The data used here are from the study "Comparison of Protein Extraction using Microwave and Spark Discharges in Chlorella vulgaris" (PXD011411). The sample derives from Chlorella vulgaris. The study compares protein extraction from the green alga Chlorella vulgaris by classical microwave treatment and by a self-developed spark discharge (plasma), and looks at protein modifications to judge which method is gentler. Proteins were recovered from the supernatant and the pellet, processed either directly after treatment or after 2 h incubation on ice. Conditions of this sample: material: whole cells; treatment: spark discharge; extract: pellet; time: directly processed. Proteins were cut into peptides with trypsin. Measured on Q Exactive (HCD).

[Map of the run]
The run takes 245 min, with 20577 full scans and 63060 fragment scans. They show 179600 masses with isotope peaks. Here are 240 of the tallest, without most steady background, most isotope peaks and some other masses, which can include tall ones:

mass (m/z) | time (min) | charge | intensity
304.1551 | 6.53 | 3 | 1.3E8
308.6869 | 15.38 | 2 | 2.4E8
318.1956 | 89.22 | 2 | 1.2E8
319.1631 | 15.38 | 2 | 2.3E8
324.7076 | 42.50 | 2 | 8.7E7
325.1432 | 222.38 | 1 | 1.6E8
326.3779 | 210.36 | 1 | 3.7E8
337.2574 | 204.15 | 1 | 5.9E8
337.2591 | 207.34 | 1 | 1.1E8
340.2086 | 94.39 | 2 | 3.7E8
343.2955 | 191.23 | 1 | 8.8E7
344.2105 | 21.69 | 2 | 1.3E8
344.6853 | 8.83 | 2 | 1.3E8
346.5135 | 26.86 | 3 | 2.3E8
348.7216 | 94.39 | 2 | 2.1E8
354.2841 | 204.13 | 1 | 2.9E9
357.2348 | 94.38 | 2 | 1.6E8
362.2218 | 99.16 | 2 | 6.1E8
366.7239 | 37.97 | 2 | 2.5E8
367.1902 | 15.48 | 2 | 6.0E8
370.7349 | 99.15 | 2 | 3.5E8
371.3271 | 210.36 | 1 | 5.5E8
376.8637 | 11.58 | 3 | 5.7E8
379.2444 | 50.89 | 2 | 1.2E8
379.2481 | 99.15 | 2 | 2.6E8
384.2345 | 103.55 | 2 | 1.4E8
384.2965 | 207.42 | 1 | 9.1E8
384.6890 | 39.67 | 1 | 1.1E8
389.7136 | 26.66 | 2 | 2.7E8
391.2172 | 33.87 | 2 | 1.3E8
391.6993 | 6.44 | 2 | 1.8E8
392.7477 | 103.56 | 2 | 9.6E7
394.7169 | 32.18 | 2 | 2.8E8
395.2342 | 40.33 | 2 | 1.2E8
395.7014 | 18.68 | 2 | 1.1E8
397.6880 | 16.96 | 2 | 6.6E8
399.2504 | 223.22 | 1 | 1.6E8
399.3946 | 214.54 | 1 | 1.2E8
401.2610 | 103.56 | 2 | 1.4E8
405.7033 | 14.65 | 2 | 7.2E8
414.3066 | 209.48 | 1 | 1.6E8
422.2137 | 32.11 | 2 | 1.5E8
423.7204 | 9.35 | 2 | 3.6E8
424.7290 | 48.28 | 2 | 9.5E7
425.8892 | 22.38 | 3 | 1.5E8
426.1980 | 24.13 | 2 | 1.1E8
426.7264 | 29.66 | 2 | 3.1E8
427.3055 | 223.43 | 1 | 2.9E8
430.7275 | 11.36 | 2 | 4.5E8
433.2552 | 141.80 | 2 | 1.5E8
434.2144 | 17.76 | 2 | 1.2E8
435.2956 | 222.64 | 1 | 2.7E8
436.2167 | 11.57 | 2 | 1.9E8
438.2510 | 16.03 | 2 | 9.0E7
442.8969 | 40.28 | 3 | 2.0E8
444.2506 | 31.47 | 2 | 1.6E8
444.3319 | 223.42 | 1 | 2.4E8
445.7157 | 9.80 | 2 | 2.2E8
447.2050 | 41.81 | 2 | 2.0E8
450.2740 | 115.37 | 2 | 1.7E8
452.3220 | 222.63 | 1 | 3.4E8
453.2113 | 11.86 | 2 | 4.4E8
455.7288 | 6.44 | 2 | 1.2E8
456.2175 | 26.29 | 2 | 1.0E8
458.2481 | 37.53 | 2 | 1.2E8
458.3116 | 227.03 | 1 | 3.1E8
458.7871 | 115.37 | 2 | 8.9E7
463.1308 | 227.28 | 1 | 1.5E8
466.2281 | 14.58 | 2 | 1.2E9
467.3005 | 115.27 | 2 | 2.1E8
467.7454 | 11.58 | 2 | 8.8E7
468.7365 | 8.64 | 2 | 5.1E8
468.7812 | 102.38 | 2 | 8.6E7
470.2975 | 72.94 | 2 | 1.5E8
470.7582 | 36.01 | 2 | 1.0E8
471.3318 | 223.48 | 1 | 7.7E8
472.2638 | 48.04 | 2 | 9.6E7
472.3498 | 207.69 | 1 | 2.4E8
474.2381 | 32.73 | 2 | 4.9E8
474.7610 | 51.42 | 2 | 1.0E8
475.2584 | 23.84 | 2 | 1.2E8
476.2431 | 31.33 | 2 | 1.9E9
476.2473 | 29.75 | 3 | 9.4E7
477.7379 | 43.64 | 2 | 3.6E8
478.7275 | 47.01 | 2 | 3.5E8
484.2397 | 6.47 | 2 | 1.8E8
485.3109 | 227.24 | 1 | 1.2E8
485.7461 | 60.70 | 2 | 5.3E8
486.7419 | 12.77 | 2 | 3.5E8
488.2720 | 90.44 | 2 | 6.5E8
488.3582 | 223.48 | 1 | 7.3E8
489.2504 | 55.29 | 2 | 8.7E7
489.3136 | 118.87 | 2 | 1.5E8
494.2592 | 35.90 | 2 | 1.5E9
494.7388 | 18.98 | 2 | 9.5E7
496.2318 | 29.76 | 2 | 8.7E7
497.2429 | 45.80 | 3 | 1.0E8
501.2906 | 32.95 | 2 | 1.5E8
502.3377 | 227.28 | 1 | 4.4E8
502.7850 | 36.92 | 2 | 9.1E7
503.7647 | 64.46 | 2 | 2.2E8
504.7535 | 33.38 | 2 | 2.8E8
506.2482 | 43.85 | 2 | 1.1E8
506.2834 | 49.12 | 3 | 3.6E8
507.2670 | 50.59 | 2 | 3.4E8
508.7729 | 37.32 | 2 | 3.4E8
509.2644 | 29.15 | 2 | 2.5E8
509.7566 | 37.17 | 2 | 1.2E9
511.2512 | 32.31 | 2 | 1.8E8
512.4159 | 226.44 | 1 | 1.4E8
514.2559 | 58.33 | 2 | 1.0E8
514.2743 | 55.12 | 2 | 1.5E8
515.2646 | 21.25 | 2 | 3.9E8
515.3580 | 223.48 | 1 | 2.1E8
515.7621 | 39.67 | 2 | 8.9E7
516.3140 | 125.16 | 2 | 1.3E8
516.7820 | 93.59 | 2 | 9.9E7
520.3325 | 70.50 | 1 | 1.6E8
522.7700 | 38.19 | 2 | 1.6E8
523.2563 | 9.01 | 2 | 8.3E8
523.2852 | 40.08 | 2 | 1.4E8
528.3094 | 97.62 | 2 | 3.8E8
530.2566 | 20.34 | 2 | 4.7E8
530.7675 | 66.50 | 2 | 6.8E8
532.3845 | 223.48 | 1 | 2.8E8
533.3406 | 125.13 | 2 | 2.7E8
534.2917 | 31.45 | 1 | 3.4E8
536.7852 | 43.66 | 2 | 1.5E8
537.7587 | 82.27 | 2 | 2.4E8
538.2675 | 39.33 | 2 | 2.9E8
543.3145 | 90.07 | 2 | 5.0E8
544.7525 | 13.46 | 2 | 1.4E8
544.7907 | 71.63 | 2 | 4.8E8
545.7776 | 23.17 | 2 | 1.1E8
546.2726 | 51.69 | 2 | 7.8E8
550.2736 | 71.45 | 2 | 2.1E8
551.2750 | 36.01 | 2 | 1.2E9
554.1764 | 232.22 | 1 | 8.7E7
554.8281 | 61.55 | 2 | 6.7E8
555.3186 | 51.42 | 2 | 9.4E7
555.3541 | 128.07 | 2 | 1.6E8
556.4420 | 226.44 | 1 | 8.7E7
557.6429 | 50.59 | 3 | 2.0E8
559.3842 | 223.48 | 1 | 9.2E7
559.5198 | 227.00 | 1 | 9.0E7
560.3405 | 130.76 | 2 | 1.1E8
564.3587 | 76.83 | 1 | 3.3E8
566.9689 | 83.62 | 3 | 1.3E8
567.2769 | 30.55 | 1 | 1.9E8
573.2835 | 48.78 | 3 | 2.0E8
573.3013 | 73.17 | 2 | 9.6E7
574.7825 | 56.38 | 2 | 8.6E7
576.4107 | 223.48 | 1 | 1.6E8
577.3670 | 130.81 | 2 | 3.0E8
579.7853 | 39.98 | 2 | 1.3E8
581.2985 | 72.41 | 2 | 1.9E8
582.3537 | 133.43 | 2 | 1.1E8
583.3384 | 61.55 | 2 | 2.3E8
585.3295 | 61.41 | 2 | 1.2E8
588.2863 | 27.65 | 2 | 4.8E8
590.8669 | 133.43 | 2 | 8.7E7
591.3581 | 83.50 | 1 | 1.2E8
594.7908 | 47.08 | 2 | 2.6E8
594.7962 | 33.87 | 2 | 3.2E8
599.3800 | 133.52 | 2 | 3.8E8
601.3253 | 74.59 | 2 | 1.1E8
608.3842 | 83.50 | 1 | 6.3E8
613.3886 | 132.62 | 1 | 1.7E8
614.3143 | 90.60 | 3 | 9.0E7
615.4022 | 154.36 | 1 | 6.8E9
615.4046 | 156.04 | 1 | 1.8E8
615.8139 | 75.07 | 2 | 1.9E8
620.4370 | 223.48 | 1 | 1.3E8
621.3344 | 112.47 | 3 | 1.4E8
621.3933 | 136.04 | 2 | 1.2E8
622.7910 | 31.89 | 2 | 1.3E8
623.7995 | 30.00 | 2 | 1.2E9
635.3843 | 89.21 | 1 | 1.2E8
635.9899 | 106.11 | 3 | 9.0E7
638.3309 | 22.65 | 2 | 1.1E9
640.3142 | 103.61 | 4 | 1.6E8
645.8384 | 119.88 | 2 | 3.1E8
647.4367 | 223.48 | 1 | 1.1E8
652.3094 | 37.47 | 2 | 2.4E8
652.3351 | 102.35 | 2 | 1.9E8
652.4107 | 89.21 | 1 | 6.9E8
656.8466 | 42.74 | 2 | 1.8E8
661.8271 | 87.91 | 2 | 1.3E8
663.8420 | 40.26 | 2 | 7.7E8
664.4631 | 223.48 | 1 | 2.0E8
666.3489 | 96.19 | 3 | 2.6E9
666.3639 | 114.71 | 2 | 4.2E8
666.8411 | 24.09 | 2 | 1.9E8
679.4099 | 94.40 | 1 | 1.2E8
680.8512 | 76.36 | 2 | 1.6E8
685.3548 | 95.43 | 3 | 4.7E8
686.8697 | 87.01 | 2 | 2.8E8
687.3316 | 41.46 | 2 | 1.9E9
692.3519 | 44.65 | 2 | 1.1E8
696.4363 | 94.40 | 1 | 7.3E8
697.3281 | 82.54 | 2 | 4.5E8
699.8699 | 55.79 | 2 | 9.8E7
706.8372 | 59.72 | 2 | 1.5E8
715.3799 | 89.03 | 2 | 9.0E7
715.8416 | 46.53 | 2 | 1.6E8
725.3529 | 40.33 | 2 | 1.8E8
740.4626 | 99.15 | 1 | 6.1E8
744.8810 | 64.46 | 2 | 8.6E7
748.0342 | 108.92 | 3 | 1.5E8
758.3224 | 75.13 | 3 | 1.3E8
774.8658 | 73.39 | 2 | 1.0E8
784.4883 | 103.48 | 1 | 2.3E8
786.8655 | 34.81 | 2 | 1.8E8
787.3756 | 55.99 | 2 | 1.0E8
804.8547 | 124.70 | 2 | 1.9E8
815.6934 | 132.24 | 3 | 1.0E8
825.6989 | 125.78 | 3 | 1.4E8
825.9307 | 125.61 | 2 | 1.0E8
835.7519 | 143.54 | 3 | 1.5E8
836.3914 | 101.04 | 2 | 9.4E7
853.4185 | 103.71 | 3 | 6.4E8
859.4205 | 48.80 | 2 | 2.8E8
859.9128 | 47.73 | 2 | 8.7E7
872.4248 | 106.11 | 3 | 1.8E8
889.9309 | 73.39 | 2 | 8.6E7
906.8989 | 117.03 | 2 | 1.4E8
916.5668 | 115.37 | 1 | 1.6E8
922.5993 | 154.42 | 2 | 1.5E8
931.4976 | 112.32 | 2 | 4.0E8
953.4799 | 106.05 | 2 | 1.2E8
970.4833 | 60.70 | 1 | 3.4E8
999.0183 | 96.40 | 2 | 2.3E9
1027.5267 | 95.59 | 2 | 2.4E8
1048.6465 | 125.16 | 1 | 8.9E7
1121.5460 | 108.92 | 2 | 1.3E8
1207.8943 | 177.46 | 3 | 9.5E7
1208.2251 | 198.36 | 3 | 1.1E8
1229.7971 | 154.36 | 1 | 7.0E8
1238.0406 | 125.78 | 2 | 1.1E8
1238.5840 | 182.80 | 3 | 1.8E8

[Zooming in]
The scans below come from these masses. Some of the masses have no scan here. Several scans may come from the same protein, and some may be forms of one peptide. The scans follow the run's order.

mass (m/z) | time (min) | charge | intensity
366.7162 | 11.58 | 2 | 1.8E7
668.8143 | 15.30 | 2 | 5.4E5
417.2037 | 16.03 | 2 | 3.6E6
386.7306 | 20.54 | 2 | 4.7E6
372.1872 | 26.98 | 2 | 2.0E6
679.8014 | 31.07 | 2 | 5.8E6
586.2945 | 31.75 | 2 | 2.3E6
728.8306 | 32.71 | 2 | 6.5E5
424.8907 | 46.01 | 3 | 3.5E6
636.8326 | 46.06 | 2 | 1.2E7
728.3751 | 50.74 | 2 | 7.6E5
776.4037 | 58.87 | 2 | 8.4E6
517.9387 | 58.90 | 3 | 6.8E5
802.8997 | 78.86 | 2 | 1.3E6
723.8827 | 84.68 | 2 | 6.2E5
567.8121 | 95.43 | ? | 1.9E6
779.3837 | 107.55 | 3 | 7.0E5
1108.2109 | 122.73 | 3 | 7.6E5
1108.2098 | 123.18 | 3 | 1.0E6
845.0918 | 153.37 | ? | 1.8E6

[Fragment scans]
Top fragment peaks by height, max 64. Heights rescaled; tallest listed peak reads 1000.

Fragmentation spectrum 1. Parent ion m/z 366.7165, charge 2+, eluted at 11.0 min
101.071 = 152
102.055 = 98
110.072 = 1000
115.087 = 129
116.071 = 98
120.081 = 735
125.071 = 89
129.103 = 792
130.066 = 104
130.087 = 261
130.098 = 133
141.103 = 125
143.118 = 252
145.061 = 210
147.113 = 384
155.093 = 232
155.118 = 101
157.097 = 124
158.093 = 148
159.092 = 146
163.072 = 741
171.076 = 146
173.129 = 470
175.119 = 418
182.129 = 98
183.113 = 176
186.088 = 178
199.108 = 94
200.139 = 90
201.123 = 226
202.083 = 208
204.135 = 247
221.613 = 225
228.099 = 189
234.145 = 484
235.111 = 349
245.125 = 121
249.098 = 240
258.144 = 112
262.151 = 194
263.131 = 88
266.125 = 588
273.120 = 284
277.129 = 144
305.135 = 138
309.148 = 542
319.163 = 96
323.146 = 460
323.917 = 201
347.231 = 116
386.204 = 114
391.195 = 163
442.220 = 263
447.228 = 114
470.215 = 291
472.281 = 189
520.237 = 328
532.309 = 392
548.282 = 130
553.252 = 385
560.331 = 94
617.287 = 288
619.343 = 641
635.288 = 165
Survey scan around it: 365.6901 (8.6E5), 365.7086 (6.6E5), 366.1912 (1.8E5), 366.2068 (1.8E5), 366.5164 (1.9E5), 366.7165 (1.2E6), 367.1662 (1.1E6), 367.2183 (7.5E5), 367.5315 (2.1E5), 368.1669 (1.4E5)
Assignment: LSGGAISK
How sure: firm
Protein: Uncharacterized protein (D9Q98_001857, A0A9D4TVD8)
Fragment assignments: 129.10 y1-H2O+, 130.09 y1-NH3+, 147.11 y1+, 173.13 a2+, 183.11 b2-H2O+, 186.09 GGA internal, 201.12 b2+, 202.08 SGG internal, 234.15 y2+, 258.14 b3+, 273.12 SGGA internal, 347.23 y3+, 386.20 b5+, 532.31 y6+, 619.34 y7+

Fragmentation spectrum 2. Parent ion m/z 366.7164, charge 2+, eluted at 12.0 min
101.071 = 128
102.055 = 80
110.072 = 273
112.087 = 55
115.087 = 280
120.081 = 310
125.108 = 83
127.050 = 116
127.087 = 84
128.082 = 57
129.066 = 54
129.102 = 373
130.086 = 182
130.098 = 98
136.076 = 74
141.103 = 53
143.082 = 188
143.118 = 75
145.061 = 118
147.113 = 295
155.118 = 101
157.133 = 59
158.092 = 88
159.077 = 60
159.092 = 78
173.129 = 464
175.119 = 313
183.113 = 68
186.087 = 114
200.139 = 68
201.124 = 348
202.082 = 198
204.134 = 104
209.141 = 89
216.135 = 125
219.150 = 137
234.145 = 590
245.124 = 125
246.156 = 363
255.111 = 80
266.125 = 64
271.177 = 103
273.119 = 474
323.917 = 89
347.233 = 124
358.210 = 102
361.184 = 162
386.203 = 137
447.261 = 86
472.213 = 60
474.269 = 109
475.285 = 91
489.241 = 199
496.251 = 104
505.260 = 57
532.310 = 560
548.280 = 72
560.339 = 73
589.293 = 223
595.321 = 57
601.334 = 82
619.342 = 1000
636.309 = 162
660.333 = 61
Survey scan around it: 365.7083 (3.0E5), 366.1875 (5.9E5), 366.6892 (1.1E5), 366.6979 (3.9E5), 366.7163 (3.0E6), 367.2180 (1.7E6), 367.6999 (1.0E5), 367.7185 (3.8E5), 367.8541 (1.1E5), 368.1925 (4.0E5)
The same precursor as scan 1. The peaks in common include scan 1's b2+, b5+, y1+, y2+, y3+, y6+ and y7+.
Assignment: LSGGAISK
How sure: firm
Protein: Uncharacterized protein (D9Q98_001857, A0A9D4TVD8)
Fragment assignments: 129.10 y1-H2O+, 130.09 y1-NH3+, 147.11 y1+, 173.13 a2+, 183.11 b2-H2O+, 186.09 GGA internal, 201.12 b2+, 202.08 SGG internal, 216.14 y2-H2O+, 234.15 y2+, 273.12 SGGA internal, 347.23 y3+, 358.21 a5+, 386.20 b5+, 475.29 y5+, 532.31 y6+, 601.33 y7-H2O+, 619.34 y7+

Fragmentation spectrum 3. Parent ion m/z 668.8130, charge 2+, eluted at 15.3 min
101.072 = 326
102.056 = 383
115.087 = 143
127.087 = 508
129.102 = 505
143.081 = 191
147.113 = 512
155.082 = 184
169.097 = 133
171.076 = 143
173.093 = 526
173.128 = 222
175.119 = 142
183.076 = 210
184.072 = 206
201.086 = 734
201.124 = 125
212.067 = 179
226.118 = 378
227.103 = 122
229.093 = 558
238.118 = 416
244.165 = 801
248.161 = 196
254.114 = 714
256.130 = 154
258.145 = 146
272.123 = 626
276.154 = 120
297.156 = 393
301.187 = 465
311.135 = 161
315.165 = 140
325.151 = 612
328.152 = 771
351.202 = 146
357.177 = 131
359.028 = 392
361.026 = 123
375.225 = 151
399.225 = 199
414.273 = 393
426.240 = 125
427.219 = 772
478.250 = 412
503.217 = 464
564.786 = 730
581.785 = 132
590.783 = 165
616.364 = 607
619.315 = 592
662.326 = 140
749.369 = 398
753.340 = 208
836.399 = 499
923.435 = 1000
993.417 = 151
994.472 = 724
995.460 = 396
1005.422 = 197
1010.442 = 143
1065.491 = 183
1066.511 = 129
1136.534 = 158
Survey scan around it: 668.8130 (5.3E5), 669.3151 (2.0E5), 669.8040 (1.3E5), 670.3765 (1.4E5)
Assignment: EAAAASSSSAEVEK
How sure: firm
Protein: Uncharacterized protein (D9Q98_000577, A0A9D4TZG8)
Fragment assignments: 102.06 a1+, 129.10 y1-H2O+, 147.11 y1+, 173.09 a2+, 183.08 b2-H2O+, 201.09 b2+, 254.11 b3-H2O+, 258.15 y2-H2O+, 272.12 b3+, 276.15 y2+, 325.15 b4-H2O+, 375.23 y3+, 662.33 y6+, 749.37 y7+, 836.40 y8+, 923.44 y9+, 994.47 y10+, 1065.49 y11+, 1136.53 y12+

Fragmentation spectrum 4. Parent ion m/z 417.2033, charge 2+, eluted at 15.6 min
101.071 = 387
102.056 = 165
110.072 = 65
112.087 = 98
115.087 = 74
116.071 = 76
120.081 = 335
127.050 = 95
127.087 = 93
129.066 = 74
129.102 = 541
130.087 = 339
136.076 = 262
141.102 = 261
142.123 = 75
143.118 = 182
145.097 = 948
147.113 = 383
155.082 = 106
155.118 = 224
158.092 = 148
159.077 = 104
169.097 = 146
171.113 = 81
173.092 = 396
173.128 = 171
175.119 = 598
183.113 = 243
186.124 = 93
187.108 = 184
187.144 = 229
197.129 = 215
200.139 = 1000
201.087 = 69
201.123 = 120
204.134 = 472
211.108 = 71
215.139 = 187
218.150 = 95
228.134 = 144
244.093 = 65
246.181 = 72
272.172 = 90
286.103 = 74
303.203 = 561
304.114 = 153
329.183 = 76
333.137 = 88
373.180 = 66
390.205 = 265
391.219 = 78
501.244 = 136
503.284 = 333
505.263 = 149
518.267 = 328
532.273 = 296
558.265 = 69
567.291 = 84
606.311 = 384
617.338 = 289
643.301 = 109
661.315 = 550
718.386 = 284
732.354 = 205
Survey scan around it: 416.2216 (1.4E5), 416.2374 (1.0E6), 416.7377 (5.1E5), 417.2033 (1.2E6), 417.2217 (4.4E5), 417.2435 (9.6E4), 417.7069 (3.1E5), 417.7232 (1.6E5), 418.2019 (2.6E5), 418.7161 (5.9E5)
Assignment: TAEDLER
How sure: speculative
Close rivals: TAEDIER (speculative)
Protein: Chromatin target of PRMT1 protein C-terminal domain-containing protein (D9Q98_006484, A0A9D4TKD2), if the peptide is right
Fragment assignments (top candidate): 102.06 imm(E), 112.09 imm(R-NH3), 145.10 a2+, 155.08 b2-H2O+, 158.09 y1-NH3+, 173.09 b2+, 175.12 y1+, 532.27 y4+, 643.30 y5-H2O+, 661.32 y5+, 732.35 y6+

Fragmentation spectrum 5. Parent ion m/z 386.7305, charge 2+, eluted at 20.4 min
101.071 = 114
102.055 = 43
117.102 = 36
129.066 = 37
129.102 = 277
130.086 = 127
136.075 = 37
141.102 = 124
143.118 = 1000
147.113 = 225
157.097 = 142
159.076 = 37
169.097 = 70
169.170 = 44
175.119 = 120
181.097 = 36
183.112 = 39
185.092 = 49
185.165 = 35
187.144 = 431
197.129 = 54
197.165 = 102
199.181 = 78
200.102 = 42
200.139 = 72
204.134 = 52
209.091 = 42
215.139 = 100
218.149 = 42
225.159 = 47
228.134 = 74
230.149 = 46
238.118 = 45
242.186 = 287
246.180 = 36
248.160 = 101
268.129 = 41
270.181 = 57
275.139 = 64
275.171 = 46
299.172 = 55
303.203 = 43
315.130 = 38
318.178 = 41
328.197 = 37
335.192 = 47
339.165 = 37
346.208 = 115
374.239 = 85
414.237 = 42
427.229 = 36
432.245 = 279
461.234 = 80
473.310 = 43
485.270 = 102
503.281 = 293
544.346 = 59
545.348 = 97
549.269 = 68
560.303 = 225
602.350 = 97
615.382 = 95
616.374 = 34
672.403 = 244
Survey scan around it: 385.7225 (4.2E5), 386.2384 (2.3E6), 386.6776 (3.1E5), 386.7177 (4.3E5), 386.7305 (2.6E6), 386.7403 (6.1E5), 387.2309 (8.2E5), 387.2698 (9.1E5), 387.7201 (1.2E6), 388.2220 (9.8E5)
Assignment: (cam)-LVAPSTK
How sure: good
Protein: Uncharacterized protein (D9Q98_001857, A0A9D4TVD8)
Fragment assignments: 129.10 y1-H2O+, 130.09 y1-NH3+, 141.10 AP-CO internal, 143.12 a1+, 147.11 y1+, 157.10 PS-CO internal, 169.10 AP internal, 185.09 PS internal, 230.15 y2-H2O+, 242.19 a2+, 248.16 y2+, 270.18 b2+, 335.19 y3+, 414.24 y4-H2O+, 432.25 y4+, 485.27 y5-H2O+, 503.28 y5+, 602.35 y6+

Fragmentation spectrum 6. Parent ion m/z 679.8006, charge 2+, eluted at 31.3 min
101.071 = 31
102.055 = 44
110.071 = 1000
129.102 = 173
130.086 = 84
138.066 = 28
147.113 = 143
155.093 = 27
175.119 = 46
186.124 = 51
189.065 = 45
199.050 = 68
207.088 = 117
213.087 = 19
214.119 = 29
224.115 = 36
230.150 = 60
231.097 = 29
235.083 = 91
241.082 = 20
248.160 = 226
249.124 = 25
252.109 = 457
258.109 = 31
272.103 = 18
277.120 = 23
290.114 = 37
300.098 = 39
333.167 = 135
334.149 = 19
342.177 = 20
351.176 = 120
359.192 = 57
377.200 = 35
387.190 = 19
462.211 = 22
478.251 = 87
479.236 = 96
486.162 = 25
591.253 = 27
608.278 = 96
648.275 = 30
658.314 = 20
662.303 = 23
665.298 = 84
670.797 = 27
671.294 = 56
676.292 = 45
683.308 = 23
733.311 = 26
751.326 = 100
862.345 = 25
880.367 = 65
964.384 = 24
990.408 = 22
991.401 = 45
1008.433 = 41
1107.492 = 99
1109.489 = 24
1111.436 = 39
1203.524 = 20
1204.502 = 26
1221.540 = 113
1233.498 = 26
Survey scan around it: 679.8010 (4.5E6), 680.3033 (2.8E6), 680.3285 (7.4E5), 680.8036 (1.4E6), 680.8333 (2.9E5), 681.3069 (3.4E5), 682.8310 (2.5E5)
Assignment: HNEQEGWTETK
How sure: fair
Fragment assignments: 101.07 imm(Q), 102.06 imm(E), 110.07 imm(H), 129.10 y1-H2O+, 130.09 y1-NH3+, 147.11 y1+, 213.09 TE-H2O internal, 224.12 a2+, 230.15 y2-H2O+, 231.10 TE internal, 235.08 b2-NH3+, 248.16 y2+, 252.11 b2+, 258.11 EQ internal, 359.19 y3-H2O+, 377.20 y3+, 478.25 y4+, 670.80 p-H2O++, 671.29 p-NH3++, 964.38 b8-H2O+, 1107.49 y9+, 1111.44 b9+, 1203.52 y10-H2O+, 1204.50 y10-NH3+, 1221.54 y10+

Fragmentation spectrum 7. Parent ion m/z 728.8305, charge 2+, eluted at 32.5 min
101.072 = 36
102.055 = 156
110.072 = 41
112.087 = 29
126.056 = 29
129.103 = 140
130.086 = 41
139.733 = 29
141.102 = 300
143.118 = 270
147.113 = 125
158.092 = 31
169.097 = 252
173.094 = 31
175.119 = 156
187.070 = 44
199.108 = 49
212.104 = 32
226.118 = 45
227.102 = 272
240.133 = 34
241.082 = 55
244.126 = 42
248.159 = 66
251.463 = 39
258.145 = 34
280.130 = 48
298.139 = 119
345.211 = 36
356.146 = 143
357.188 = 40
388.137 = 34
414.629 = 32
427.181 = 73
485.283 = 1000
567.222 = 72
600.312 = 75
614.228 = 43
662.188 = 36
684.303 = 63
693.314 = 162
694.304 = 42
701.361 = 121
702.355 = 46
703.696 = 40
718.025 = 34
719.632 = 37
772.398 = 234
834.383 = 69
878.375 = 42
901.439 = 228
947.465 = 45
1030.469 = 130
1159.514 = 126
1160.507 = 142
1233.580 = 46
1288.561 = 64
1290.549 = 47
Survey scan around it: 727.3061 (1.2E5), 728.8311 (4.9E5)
Assignment: APEEEEATDPAAAR
How sure: firm
Protein: CYTH domain-containing protein (D9Q98_006354, A0A9D4YV44)
Fragment assignments: 102.06 imm(E), 112.09 imm(R-NH3), 141.10 a2+, 158.09 y1-NH3+, 169.10 b2+, 175.12 y1+, 199.11 PE-CO internal, 227.10 PE internal, 240.13 PAA internal, 280.13 b3-H2O+, 298.14 b3+, 356.15 PEE internal, 388.14 EEE internal, 427.18 b4+, 485.28 y5+, 600.31 y6+, 614.23 PEEEE internal, 684.30 y13-H2O++, 693.31 y13++, 701.36 y7+, 772.40 y8+, 901.44 y9+, 1030.47 y10+, 1159.51 y11+, 1288.56 y12+

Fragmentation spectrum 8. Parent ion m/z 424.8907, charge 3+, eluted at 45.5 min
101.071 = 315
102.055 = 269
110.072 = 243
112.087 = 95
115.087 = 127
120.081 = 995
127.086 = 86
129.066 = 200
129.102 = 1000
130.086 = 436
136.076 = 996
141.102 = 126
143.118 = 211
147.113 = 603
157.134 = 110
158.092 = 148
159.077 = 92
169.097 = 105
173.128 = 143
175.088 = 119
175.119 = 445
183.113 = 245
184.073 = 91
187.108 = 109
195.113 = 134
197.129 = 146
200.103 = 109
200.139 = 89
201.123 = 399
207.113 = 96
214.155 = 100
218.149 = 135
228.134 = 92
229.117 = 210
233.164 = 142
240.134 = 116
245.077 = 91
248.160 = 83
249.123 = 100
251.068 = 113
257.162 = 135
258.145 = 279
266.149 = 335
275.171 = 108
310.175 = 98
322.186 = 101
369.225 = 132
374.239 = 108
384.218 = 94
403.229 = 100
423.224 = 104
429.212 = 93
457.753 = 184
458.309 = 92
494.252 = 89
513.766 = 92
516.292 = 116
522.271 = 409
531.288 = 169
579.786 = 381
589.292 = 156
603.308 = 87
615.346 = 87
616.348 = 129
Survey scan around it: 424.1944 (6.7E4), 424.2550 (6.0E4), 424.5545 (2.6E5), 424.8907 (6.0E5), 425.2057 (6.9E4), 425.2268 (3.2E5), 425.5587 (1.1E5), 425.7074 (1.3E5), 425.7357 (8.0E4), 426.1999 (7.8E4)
Assignment: IDPPAYNQVQK
How sure: firm
Protein: Uncharacterized protein (D9Q98_001857, A0A9D4TVD8)
Fragment assignments: 101.07 imm(Q), 129.10 y1-H2O+, 130.09 y1-NH3+, 136.08 imm(Y), 147.11 y1+, 201.12 a2+, 229.12 b2+, 257.16 y2-H2O+, 258.15 y2-NH3+, 266.15 PPA internal, 275.17 y2+, 374.24 y3+, 423.22 b4+, 429.21 PPAY internal

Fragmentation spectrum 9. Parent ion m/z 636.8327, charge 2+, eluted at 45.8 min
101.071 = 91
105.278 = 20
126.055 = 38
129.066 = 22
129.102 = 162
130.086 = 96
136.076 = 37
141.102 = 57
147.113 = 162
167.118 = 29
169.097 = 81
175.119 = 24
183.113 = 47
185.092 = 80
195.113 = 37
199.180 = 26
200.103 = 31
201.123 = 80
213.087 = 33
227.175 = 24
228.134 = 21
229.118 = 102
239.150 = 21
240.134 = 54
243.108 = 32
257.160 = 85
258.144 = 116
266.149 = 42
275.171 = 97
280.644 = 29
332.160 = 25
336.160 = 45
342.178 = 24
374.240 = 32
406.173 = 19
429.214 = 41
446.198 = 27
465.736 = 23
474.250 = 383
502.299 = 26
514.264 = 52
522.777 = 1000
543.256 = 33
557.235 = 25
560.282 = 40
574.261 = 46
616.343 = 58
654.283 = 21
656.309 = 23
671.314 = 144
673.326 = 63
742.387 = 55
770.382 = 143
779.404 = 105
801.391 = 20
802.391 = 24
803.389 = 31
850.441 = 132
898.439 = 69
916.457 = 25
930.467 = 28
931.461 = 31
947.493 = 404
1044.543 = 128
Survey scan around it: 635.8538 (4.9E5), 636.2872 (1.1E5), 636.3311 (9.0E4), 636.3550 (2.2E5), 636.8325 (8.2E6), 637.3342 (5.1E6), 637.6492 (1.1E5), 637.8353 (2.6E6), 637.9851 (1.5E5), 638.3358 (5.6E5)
Same neutral mass as scan 8, at another charge and at about the same time. The peaks in common include that scan's b2+, y1+, y2+ and y3+.
Assignment: IDPPAYNQVQK
How sure: firm
Protein: Uncharacterized protein (D9Q98_001857, A0A9D4TVD8)
Fragment assignments: 101.07 imm(Q), 129.10 y1-H2O+, 130.09 y1-NH3+, 136.08 imm(Y), 141.10 PA-CO internal, 147.11 y1+, 167.12 PP-CO internal, 169.10 PA internal, 185.09 DP-CO internal, 195.11 PP internal, 201.12 a2+, 213.09 DP internal, 228.13 QV internal, 229.12 b2+, 243.11 NQ internal, 257.16 y2-H2O+, 258.14 y2-NH3+, 266.15 PPA internal, 275.17 y2+, 332.16 PAY internal, 342.18 NQV internal, 374.24 y3+, 406.17 YNQ internal, 429.21 PPAY internal, 465.74 y8-NH3++, 474.25 y8++, 502.30 y4+, 514.26 y9-NH3++, 522.78 y9++, 543.26 PPAYN internal, 574.26 PAYNQ internal, 616.34 y5+, 671.31 PPAYNQ internal, 673.33 PAYNQV internal, 779.40 y6+, 850.44 y7+, 930.47 y8-NH3+, 947.49 y8+, 1044.54 y9+

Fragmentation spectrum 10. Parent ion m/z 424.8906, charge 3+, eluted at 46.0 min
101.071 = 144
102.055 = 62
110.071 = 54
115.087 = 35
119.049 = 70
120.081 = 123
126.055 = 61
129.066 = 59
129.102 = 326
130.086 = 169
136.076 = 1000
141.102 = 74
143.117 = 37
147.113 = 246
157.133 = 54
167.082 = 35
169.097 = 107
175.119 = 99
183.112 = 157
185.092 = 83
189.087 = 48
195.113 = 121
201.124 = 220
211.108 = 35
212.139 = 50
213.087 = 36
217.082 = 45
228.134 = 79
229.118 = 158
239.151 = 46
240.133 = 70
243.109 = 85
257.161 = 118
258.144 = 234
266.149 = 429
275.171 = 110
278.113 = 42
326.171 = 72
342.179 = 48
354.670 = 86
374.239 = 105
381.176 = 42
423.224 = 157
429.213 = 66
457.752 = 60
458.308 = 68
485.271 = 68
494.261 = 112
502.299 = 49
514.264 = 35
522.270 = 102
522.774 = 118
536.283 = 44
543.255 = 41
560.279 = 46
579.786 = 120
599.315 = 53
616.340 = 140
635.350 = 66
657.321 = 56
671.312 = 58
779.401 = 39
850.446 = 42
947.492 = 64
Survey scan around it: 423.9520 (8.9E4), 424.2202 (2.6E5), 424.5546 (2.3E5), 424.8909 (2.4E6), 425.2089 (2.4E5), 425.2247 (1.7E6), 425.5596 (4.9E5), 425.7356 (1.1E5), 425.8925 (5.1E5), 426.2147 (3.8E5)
Same precursor as scan 8. The peaks in common include scan 8's b2+, b4+, y1+, y2+ and y3+.
Assignment: IDPPAYNQVQK
How sure: firm
Protein: Uncharacterized protein (D9Q98_001857, A0A9D4TVD8)
Fragment assignments: 101.07 imm(Q), 129.10 y1-H2O+, 130.09 y1-NH3+, 136.08 imm(Y), 141.10 PA-CO internal, 147.11 y1+, 169.10 PA internal, 185.09 DP-CO internal, 195.11 PP internal, 201.12 a2+, 211.11 b2-H2O+, 213.09 DP internal, 228.13 QV internal, 229.12 b2+, 243.11 NQ internal, 257.16 y2-H2O+, 258.14 y2-NH3+, 266.15 PPA internal, 275.17 y2+, 278.11 YN internal, 326.17 b3+, 342.18 NQV internal, 374.24 y3+, 381.18 DPPA internal, 423.22 b4+, 429.21 PPAY internal, 485.27 y4-NH3+, 494.26 b5+, 502.30 y4+, 514.26 y9-NH3++, 522.77 y9++, 543.26 PPAYN internal, 599.32 y5-NH3+, 616.34 y5+, 657.32 b6+, 671.31 PPAYNQ internal, 779.40 y6+, 850.45 y7+, 947.49 y8+

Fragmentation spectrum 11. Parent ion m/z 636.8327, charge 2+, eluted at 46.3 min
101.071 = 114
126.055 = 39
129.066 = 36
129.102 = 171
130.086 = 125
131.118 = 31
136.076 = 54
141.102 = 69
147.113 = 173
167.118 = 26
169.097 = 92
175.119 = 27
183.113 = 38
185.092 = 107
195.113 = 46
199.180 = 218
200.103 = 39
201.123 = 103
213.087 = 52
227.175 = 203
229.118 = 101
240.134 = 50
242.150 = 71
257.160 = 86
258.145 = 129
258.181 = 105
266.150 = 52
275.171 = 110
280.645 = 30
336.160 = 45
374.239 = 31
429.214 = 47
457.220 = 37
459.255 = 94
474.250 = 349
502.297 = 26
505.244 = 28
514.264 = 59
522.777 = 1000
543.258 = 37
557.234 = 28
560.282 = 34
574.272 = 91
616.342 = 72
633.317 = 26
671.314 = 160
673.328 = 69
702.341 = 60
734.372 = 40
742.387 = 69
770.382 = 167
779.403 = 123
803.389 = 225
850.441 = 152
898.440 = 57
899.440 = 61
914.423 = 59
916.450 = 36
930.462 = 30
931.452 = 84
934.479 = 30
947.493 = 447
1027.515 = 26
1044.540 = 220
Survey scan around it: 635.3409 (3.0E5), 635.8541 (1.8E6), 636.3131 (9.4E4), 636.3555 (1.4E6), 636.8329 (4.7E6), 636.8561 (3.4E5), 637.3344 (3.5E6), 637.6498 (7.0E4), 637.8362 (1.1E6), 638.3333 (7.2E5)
The same precursor as scan 9. Shared peaks include scan 9's y4+, y5+, y6+, y7+, y8+, y8++, y9+ and y9++.
Assignment: IDPPAYNQVQK
How sure: firm
Protein: Uncharacterized protein (D9Q98_001857, A0A9D4TVD8)
Fragment assignments: 101.07 imm(Q), 129.10 y1-H2O+, 130.09 y1-NH3+, 136.08 imm(Y), 141.10 PA-CO internal, 147.11 y1+, 167.12 PP-CO internal, 169.10 PA internal, 185.09 DP-CO internal, 195.11 PP internal, 201.12 a2+, 213.09 DP internal, 229.12 b2+, 257.16 y2-H2O+, 258.15 y2-NH3+, 266.15 PPA internal, 275.17 y2+, 374.24 y3+, 429.21 PPAY internal, 474.25 y8++, 502.30 y4+, 514.26 y9-NH3++, 522.78 y9++, 543.26 PPAYN internal, 616.34 y5+, 671.31 PPAYNQ internal, 673.33 PAYNQV internal, 779.40 y6+, 850.44 y7+, 930.46 y8-NH3+, 947.49 y8+, 1027.52 y9-NH3+, 1044.54 y9+

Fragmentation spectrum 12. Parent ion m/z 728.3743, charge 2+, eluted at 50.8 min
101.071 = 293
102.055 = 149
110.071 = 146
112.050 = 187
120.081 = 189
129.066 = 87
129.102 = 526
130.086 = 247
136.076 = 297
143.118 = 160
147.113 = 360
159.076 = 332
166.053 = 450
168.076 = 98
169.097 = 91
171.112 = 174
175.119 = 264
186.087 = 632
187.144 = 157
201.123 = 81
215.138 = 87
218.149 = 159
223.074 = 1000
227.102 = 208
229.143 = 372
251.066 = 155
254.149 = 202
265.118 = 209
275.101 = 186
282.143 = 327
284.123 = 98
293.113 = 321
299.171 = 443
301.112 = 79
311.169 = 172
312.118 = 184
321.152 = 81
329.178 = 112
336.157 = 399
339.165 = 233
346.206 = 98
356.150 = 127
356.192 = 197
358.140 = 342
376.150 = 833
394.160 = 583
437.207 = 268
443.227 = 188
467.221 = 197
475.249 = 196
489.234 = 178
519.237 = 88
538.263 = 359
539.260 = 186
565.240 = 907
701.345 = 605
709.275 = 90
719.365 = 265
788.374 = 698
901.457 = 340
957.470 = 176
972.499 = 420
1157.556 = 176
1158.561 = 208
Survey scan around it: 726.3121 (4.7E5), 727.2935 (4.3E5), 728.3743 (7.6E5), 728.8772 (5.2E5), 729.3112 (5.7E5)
Assignment: QGLGQALSPEEQAK
How sure: firm
Protein: WIBG Mago-binding domain-containing protein (D9Q98_008317, A0A9D4TGE2)
Fragment assignments: 101.07 a1+, 102.06 imm(E), 129.10 y1-H2O+, 130.09 y1-NH3+, 147.11 y1+, 168.08 b2-H2O+, 186.09 b2+, 201.12 y2-NH3+, 218.15 y2+, 282.14 b3-NH3+, 299.17 b3+, 329.18 y3-NH3+, 339.17 b4-NH3+, 346.21 y3+, 356.19 b4+, 467.22 b5-NH3+, 475.25 y4+, 538.26 b6-NH3+, 701.35 y6+, 719.37 p-H2O++, 788.37 y7+, 901.46 y8+, 972.50 y9+

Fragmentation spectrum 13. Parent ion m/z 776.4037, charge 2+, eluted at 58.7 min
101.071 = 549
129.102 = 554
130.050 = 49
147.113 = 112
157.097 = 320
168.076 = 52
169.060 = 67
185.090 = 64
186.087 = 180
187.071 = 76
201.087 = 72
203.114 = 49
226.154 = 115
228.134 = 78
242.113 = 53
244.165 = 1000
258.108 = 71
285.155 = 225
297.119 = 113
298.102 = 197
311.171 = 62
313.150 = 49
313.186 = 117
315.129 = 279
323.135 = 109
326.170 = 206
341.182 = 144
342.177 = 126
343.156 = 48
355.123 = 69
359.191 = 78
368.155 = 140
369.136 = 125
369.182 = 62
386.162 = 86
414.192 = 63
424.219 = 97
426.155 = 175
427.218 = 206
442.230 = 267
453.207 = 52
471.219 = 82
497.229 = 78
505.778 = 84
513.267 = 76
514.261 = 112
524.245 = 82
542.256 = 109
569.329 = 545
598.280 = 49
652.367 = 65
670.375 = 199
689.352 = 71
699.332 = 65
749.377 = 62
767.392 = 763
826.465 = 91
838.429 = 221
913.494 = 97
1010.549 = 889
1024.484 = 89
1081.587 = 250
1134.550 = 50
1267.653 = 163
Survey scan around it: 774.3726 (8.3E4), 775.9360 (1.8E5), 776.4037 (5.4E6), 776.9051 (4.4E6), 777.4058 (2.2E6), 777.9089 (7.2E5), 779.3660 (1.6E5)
Assignment: GVQGEAPSGVTPLDPK
How sure: firm
Protein: Uncharacterized protein (D9Q98_001857, A0A9D4TVD8)
Fragment assignments: 101.07 imm(Q), 129.10 a2+, 147.11 y1+, 157.10 b2+, 169.06 GE-H2O internal, 185.09 PS internal, 186.09 QG internal, 187.07 GE internal, 201.09 EA internal, 226.15 y2-H2O+, 228.13 VQ internal, 242.11 PSG internal, 244.17 y2+, 258.11 GEA internal, 285.16 b3+, 297.12 QGE-H2O internal, 313.15 APSG internal, 315.13 QGE internal, 326.17 PLD internal, 341.18 y3-H2O+, 342.18 b4+, 359.19 y3+, 427.22 TPLD internal, 442.23 PSGVT internal, 453.21 b5-H2O+, 471.22 b5+, 505.78 y10++, 514.26 a6+, 524.25 b6-H2O+, 542.26 b6+, 569.33 y5+, 652.37 y6-H2O+, 670.38 y6+, 689.35 y14-H2O++, 767.39 p-H2O++, 826.47 y8+, 913.49 y9+, 1010.55 y10+, 1081.59 y11+, 1267.65 y13+

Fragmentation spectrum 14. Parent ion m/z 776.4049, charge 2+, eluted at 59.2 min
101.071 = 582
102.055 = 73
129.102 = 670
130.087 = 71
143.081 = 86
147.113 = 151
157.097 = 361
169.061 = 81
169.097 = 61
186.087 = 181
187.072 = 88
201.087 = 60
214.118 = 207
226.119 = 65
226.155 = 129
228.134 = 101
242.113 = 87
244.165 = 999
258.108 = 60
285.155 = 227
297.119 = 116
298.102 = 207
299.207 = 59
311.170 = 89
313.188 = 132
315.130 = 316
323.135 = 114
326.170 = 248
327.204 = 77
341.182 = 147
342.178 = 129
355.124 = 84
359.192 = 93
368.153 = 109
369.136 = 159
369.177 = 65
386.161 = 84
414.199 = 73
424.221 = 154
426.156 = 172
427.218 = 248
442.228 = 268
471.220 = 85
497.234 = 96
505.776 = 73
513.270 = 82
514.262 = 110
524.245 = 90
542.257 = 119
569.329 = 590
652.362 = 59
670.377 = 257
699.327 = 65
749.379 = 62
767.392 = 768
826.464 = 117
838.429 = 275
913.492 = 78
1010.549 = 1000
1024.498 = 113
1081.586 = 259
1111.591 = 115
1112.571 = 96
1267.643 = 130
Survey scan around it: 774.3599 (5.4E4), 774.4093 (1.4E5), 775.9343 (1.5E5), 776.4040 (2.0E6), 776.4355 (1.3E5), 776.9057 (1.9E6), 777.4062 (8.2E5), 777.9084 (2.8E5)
The same precursor as scan 13. Recurring here: that scan's y5+, y6+, y8+, y9+, y10+, y10++, y11+ and y13+.
Assignment: GVQGEAPSGVTPLDPK
How sure: firm
Protein: Uncharacterized protein (D9Q98_001857, A0A9D4TVD8)
Fragment assignments: 101.07 imm(Q), 102.06 imm(E), 129.10 a2+, 130.09 y1-NH3+, 147.11 y1+, 157.10 b2+, 169.06 GE-H2O internal, 169.10 AP internal, 186.09 QG internal, 187.07 GE internal, 201.09 EA internal, 226.16 y2-H2O+, 228.13 VQ internal, 242.11 PSG internal, 244.17 y2+, 258.11 GEA internal, 285.16 b3+, 297.12 QGE-H2O internal, 315.13 QGE internal, 326.17 PLD internal, 341.18 y3-H2O+, 342.18 b4+, 359.19 y3+, 414.20 VQGE internal, 427.22 TPLD internal, 442.23 PSGVT internal, 471.22 b5+, 505.78 y10++, 514.26 a6+, 524.25 b6-H2O+, 542.26 b6+, 569.33 y5+, 652.36 y6-H2O+, 670.38 y6+, 767.39 p-H2O++, 826.46 y8+, 913.49 y9+, 1010.55 y10+, 1081.59 y11+, 1267.64 y13+

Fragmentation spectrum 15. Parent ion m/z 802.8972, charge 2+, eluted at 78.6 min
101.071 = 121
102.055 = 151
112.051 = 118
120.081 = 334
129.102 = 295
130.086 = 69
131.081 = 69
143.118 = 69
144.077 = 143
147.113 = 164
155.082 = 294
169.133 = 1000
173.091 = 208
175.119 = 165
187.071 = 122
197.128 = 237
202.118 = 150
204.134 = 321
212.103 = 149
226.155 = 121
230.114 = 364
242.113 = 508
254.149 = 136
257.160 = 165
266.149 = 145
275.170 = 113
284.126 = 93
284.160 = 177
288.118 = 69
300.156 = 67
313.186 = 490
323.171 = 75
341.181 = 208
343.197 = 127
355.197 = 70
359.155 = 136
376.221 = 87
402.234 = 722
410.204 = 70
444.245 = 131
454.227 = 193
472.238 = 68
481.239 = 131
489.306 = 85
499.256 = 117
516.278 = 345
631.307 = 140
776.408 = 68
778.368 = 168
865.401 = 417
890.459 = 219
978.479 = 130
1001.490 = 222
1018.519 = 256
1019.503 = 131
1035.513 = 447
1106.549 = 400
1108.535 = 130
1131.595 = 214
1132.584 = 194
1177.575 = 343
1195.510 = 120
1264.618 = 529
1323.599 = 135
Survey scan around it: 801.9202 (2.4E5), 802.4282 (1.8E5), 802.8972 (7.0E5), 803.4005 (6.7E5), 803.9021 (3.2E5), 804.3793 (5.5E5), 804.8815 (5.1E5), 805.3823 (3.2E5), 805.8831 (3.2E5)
Assignment: SGPVSAAGLSFDNPTGK
How sure: firm
Protein: Uncharacterized protein (D9Q98_006892, A0A9D4YUH9)
Fragment assignments: 120.08 imm(F), 129.10 y1-H2O+, 130.09 y1-NH3+, 147.11 y1+, 155.08 GP internal, 169.13 PV-CO internal, 197.13 PV internal, 204.13 y2+, 212.10 NP internal, 230.11 SAA internal, 242.11 b3+, 254.15 GPV internal, 266.15 PVS-H2O internal, 284.16 PVS internal, 313.19 a4+, 323.17 b4-H2O+, 341.18 b4+, 355.20 PVSA internal, 402.23 y4+, 410.20 b5-H2O+, 481.24 b6-H2O+, 499.26 b6+, 516.28 y5+, 631.31 y6+, 778.37 y7+, 865.40 y8+, 978.48 y9+, 1035.51 y10+, 1106.55 y11+, 1177.58 y12+, 1264.62 y13+
Probably mixed in: ATEGLIQNASELTAGK, charge 2, m/z 801.92; its peaks: 173.09 b2+, 275.17 y3+, 359.16 b4+, 376.22 y4+, 472.24 b5+, 890.46 y9+, 1018.52 y10+, 1131.60 y11+

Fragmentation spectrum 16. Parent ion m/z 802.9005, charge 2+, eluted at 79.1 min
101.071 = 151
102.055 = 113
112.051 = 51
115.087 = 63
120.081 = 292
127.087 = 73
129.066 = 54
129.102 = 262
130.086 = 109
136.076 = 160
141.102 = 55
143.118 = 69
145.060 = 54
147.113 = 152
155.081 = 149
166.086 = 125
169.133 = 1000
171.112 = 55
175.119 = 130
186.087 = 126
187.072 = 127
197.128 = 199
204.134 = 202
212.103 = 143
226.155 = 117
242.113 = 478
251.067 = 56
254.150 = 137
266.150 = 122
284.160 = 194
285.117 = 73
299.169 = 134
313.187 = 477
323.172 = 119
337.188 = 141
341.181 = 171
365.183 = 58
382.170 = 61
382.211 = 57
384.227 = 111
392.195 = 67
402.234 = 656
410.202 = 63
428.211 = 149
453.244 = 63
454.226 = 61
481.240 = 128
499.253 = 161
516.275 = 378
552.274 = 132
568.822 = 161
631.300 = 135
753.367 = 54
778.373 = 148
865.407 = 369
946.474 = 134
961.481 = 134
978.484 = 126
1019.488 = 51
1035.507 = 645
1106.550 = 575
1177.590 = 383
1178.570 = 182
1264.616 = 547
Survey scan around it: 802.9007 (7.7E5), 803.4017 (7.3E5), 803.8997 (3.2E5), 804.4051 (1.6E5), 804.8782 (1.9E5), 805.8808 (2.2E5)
Same precursor as scan 15. Recurring here: that scan's y6+, y7+, y8+, y9+, y10+, y11+, y12+ and y13+.
Assignment: SGPVSAAGLSFDNPTGK
How sure: firm
Protein: Uncharacterized protein (D9Q98_006892, A0A9D4YUH9)
Fragment assignments: 101.07 AG-CO internal, 120.08 imm(F), 127.09 GP-CO internal, 129.07 AG internal, 129.10 y1-H2O+, 130.09 y1-NH3+, 143.12 GL-CO internal, 145.06 b2+, 147.11 y1+, 155.08 GP internal, 169.13 PV-CO internal, 171.11 GL internal, 197.13 PV internal, 204.13 y2+, 212.10 NP internal, 242.11 b3+, 254.15 GPV internal, 266.15 PVS-H2O internal, 284.16 PVS internal, 313.19 a4+, 323.17 b4-H2O+, 341.18 b4+, 384.23 y4-H2O+, 402.23 y4+, 410.20 b5-H2O+, 428.21 b5+, 481.24 b6-H2O+, 499.25 b6+, 516.28 y5+, 552.27 b7-H2O+, 631.30 y6+, 778.37 y7+, 865.41 y8+, 978.48 y9+, 1035.51 y10+, 1106.55 y11+, 1177.59 y12+, 1264.62 y13+

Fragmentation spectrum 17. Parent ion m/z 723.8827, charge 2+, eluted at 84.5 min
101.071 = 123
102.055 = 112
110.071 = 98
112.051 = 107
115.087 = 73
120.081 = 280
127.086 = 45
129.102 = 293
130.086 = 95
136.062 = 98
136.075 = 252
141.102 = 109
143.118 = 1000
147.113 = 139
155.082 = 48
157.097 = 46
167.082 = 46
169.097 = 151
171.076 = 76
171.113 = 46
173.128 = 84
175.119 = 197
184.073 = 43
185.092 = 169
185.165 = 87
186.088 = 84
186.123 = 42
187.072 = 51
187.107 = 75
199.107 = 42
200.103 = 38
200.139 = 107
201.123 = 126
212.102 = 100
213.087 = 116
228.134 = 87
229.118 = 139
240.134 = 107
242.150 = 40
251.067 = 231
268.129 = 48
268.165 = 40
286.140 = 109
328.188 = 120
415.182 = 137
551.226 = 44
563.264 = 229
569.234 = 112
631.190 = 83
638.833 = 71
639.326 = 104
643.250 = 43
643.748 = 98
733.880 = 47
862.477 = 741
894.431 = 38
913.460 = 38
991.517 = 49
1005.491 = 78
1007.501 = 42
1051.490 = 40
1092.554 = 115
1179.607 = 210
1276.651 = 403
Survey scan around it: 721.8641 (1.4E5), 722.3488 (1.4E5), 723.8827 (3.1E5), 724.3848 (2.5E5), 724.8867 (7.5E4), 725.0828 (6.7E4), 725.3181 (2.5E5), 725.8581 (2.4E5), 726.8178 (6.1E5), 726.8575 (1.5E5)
Assignment: (cam)-IPSTEPGSLFVSR
How sure: good
Protein: Uncharacterized protein (D9Q98_006892, A0A9D4YUH9)
Fragment assignments: 102.06 imm(E), 120.08 imm(F), 143.12 a1+, 171.11 b1+, 175.12 y1+, 268.13 PST-H2O internal, 268.17 b2+, 286.14 PST internal, 415.18 PSTE internal, 638.83 y12++, 862.48 y8+, 991.52 y9+, 1092.55 y10+, 1179.61 y11+, 1276.65 y12+

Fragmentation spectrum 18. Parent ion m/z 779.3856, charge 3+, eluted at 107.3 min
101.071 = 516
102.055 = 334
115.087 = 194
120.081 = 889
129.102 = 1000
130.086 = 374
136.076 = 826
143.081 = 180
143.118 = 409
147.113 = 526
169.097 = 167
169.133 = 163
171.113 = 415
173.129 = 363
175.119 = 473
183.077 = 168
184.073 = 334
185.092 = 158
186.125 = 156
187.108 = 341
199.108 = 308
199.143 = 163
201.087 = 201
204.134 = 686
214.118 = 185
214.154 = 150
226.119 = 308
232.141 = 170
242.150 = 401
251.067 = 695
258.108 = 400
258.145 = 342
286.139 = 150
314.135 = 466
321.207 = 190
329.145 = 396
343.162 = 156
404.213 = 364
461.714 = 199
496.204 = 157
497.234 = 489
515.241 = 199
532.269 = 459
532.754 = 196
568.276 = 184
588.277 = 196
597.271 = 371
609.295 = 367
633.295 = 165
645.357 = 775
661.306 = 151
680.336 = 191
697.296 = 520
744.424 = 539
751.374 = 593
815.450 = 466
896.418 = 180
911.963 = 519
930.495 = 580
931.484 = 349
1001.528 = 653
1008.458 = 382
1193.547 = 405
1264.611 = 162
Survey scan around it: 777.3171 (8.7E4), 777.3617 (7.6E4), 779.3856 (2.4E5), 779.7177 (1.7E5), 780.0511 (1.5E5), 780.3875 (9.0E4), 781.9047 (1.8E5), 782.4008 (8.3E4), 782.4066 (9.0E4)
Assignment: (ac)-ASPTDPREPEAAAADAVLQAEGK
How sure: firm
Protein: Uncharacterized protein (D9Q98_010277, A0A9D4TJW5)
Fragment assignments: 101.07 imm(Q), 102.06 imm(E), 129.10 y1-H2O+, 130.09 y1-NH3+, 147.11 y1+, 183.08 b2-H2O+, 186.13 y2-H2O+, 187.11 y2-NH3+, 201.09 b2+, 204.13 y2+, 214.12 AAA internal, 258.11 AAD internal, 286.14 SPT internal, 314.14 PTD internal, 329.15 QAE internal, 343.16 EAAA internal, 404.21 y4+, 496.20 b5-H2O+, 497.23 b9++, 515.24 y5-NH3+, 532.27 y5+, 588.28 b11-H2O++, 597.27 b11++, 609.30 PREPE internal, 645.36 y6+, 680.34 y20+++, 744.42 y7+, 815.45 y8+, 896.42 b8+, 911.96 y18++, 930.50 y9+, 1001.53 y10+, 1193.55 b11+

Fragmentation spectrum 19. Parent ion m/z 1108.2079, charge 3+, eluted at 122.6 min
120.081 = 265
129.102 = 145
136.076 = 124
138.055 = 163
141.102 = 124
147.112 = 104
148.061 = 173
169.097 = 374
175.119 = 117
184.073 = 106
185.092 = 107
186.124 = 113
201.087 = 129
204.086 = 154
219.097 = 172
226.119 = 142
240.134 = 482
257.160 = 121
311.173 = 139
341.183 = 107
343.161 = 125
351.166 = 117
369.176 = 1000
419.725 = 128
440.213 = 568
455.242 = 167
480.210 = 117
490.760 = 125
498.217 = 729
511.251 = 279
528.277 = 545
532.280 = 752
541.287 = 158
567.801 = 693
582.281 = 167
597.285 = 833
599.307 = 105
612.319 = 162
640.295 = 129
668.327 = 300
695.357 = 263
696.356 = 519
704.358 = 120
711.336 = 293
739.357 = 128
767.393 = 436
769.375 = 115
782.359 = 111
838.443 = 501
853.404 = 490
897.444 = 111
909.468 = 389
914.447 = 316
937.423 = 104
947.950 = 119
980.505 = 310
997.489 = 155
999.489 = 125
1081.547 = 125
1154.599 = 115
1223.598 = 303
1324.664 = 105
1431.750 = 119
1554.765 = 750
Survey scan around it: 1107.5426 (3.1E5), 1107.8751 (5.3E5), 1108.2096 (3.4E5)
Assignment: KGEAAAPAAAAATAATTEPAAEAAAEAAPAAEEVVAE with an M+2 precursor
How sure: good
Protein: Chromatin target of PRMT1 protein C-terminal domain-containing protein (D9Q98_006484, A0A9D4TKD2)
Fragment assignments: 148.06 y1+, 169.10 b2-NH3+, 185.09 b4-NH3++, 186.12 b2+, 201.09 y2-H2O+, 219.10 y2+, 240.13 AAP internal, 311.17 AAAP internal, 343.16 EAAA internal, 369.18 b4-NH3+, 419.73 b10++, 440.21 b5-NH3+, 455.24 b11++, 490.76 b12++, 498.22 PAAEE internal, 511.25 b6-NH3+, 528.28 b6+, 532.28 b13-H2O++, 541.29 b13++, 567.80 b14-H2O++, 597.29 PAAEEV internal, 612.32 b15++, 696.36 b8+, 704.36 b17-H2O++, 767.39 b9+, 769.38 b18-NH3++, 838.44 b10+, 897.44 b21++, 909.47 b11+, 914.45 y9+, 980.51 b12+, 997.49 b23++, 1081.55 b13+, 1324.66 b16+, 1554.77 b18+

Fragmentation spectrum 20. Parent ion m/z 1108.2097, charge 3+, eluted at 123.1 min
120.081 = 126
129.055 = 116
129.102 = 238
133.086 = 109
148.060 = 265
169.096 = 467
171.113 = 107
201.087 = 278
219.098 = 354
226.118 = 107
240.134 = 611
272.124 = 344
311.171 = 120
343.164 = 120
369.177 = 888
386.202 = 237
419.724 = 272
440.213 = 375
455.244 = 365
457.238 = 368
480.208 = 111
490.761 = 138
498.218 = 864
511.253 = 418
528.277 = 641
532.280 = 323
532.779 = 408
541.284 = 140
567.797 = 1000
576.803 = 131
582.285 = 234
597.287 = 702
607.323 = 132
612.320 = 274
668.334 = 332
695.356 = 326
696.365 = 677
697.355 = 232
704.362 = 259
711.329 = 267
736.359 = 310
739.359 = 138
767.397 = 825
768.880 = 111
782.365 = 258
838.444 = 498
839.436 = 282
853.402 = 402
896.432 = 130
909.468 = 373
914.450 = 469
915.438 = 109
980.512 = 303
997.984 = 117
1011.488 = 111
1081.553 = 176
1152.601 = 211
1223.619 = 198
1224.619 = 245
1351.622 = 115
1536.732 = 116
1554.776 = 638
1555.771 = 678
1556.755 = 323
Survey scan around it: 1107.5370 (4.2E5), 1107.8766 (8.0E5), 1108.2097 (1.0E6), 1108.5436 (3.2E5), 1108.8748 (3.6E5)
Assignment: KGEAAAPAAAAATAATTEPAAEAAAEAAPAAEEVVAE with an M+2 precursor
How sure: good
Protein: Chromatin target of PRMT1 protein C-terminal domain-containing protein (D9Q98_006484, A0A9D4TKD2)
Fragment assignments: 148.06 y1+, 169.10 b2-NH3+, 171.11 VA internal, 201.09 y2-H2O+, 219.10 y2+, 240.13 AAP internal, 272.12 EAA internal, 311.17 AAAP internal, 369.18 b4-NH3+, 386.20 b4+, 419.72 b10++, 440.21 b5-NH3+, 455.24 b11++, 457.24 b5+, 490.76 b12++, 498.22 PAAEE internal, 511.25 b6-NH3+, 528.28 b6+, 532.28 b13-H2O++, 532.78 b13-NH3++, 541.28 b13++, 567.80 b14-H2O++, 576.80 b14++, 597.29 PAAEEV internal, 607.32 b7-H2O+, 612.32 b15++, 696.37 b8+, 704.36 b17-H2O++, 767.40 b9+, 768.88 b18-H2O++, 838.44 b10+, 896.43 y9-H2O+, 909.47 b11+, 914.45 y9+, 980.51 b12+, 1081.55 b13+, 1152.60 b14+, 1223.62 b15+, 1224.62 b15+ 13C, 1554.78 b18+, 1555.77 b18+ 13C

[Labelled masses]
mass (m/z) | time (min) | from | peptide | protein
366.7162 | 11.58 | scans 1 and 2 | LSGGAISK | Uncharacterized protein (A0A9D4TVD8)
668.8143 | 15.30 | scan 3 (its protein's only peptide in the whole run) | EAAAASSSSAEVEK | Uncharacterized protein (A0A9D4TZG8) (rests on one peptide)
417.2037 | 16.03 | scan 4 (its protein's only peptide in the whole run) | TAEDLER (only a guess) | Chromatin target of PRMT1 protein C-terminal domain-containing protein (A0A9D4TKD2), if the peptide is right (rests on one peptide)
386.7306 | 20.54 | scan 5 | (cam)-LVAPSTK | Uncharacterized protein (A0A9D4TVD8)
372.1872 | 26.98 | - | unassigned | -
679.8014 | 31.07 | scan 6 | HNEQEGWTETK (uncertain) | -
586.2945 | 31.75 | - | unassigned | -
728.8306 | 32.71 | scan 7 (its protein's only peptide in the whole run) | APEEEEATDPAAAR | CYTH domain-containing protein (A0A9D4YV44) (rests on one peptide)
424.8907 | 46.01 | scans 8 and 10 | IDPPAYNQVQK | Uncharacterized protein (A0A9D4TVD8)
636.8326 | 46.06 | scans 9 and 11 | IDPPAYNQVQK | Uncharacterized protein (A0A9D4TVD8)
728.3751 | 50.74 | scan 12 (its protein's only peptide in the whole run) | QGLGQALSPEEQAK | WIBG Mago-binding domain-containing protein (A0A9D4TGE2) (rests on one peptide)
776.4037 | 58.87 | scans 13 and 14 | GVQGEAPSGVTPLDPK | Uncharacterized protein (A0A9D4TVD8)
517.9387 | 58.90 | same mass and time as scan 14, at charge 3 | GVQGEAPSGVTPLDPK | Uncharacterized protein (A0A9D4TVD8)
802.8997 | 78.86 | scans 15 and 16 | SGPVSAAGLSFDNPTGK | Uncharacterized protein (A0A9D4YUH9)
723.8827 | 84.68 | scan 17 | (cam)-IPSTEPGSLFVSR | Uncharacterized protein (A0A9D4YUH9)
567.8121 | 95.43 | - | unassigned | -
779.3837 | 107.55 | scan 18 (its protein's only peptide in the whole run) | (ac)-ASPTDPREPEAAAADAVLQAEGK | Uncharacterized protein (A0A9D4TJW5) (rests on one peptide)
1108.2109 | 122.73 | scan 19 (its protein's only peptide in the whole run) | KGEAAAPAAAAATAATTEPAAEAAAEAAPAAEEVVAE with an M+2 precursor | Chromatin target of PRMT1 protein C-terminal domain-containing protein (A0A9D4TKD2) (rests on one peptide)
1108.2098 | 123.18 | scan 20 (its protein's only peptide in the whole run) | KGEAAAPAAAAATAATTEPAAEAAAEAAPAAEEVVAE with an M+2 precursor | Chromatin target of PRMT1 protein C-terminal domain-containing protein (A0A9D4TKD2) (rests on one peptide)
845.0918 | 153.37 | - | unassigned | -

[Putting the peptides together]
- Scans 1, 2, 5, 8, 9, 10, 11, 13 and 14: 4 peptides of Uncharacterized protein (D9Q98_001857, A0A9D4TVD8). These scans cover residues 91-108 and 151-174 of its 356 residues.
- Scans 15, 16 and 17: 2 peptides of Uncharacterized protein (D9Q98_006892, A0A9D4YUH9). These scans cover residues 202-214 and 229-245 of its 489 residues.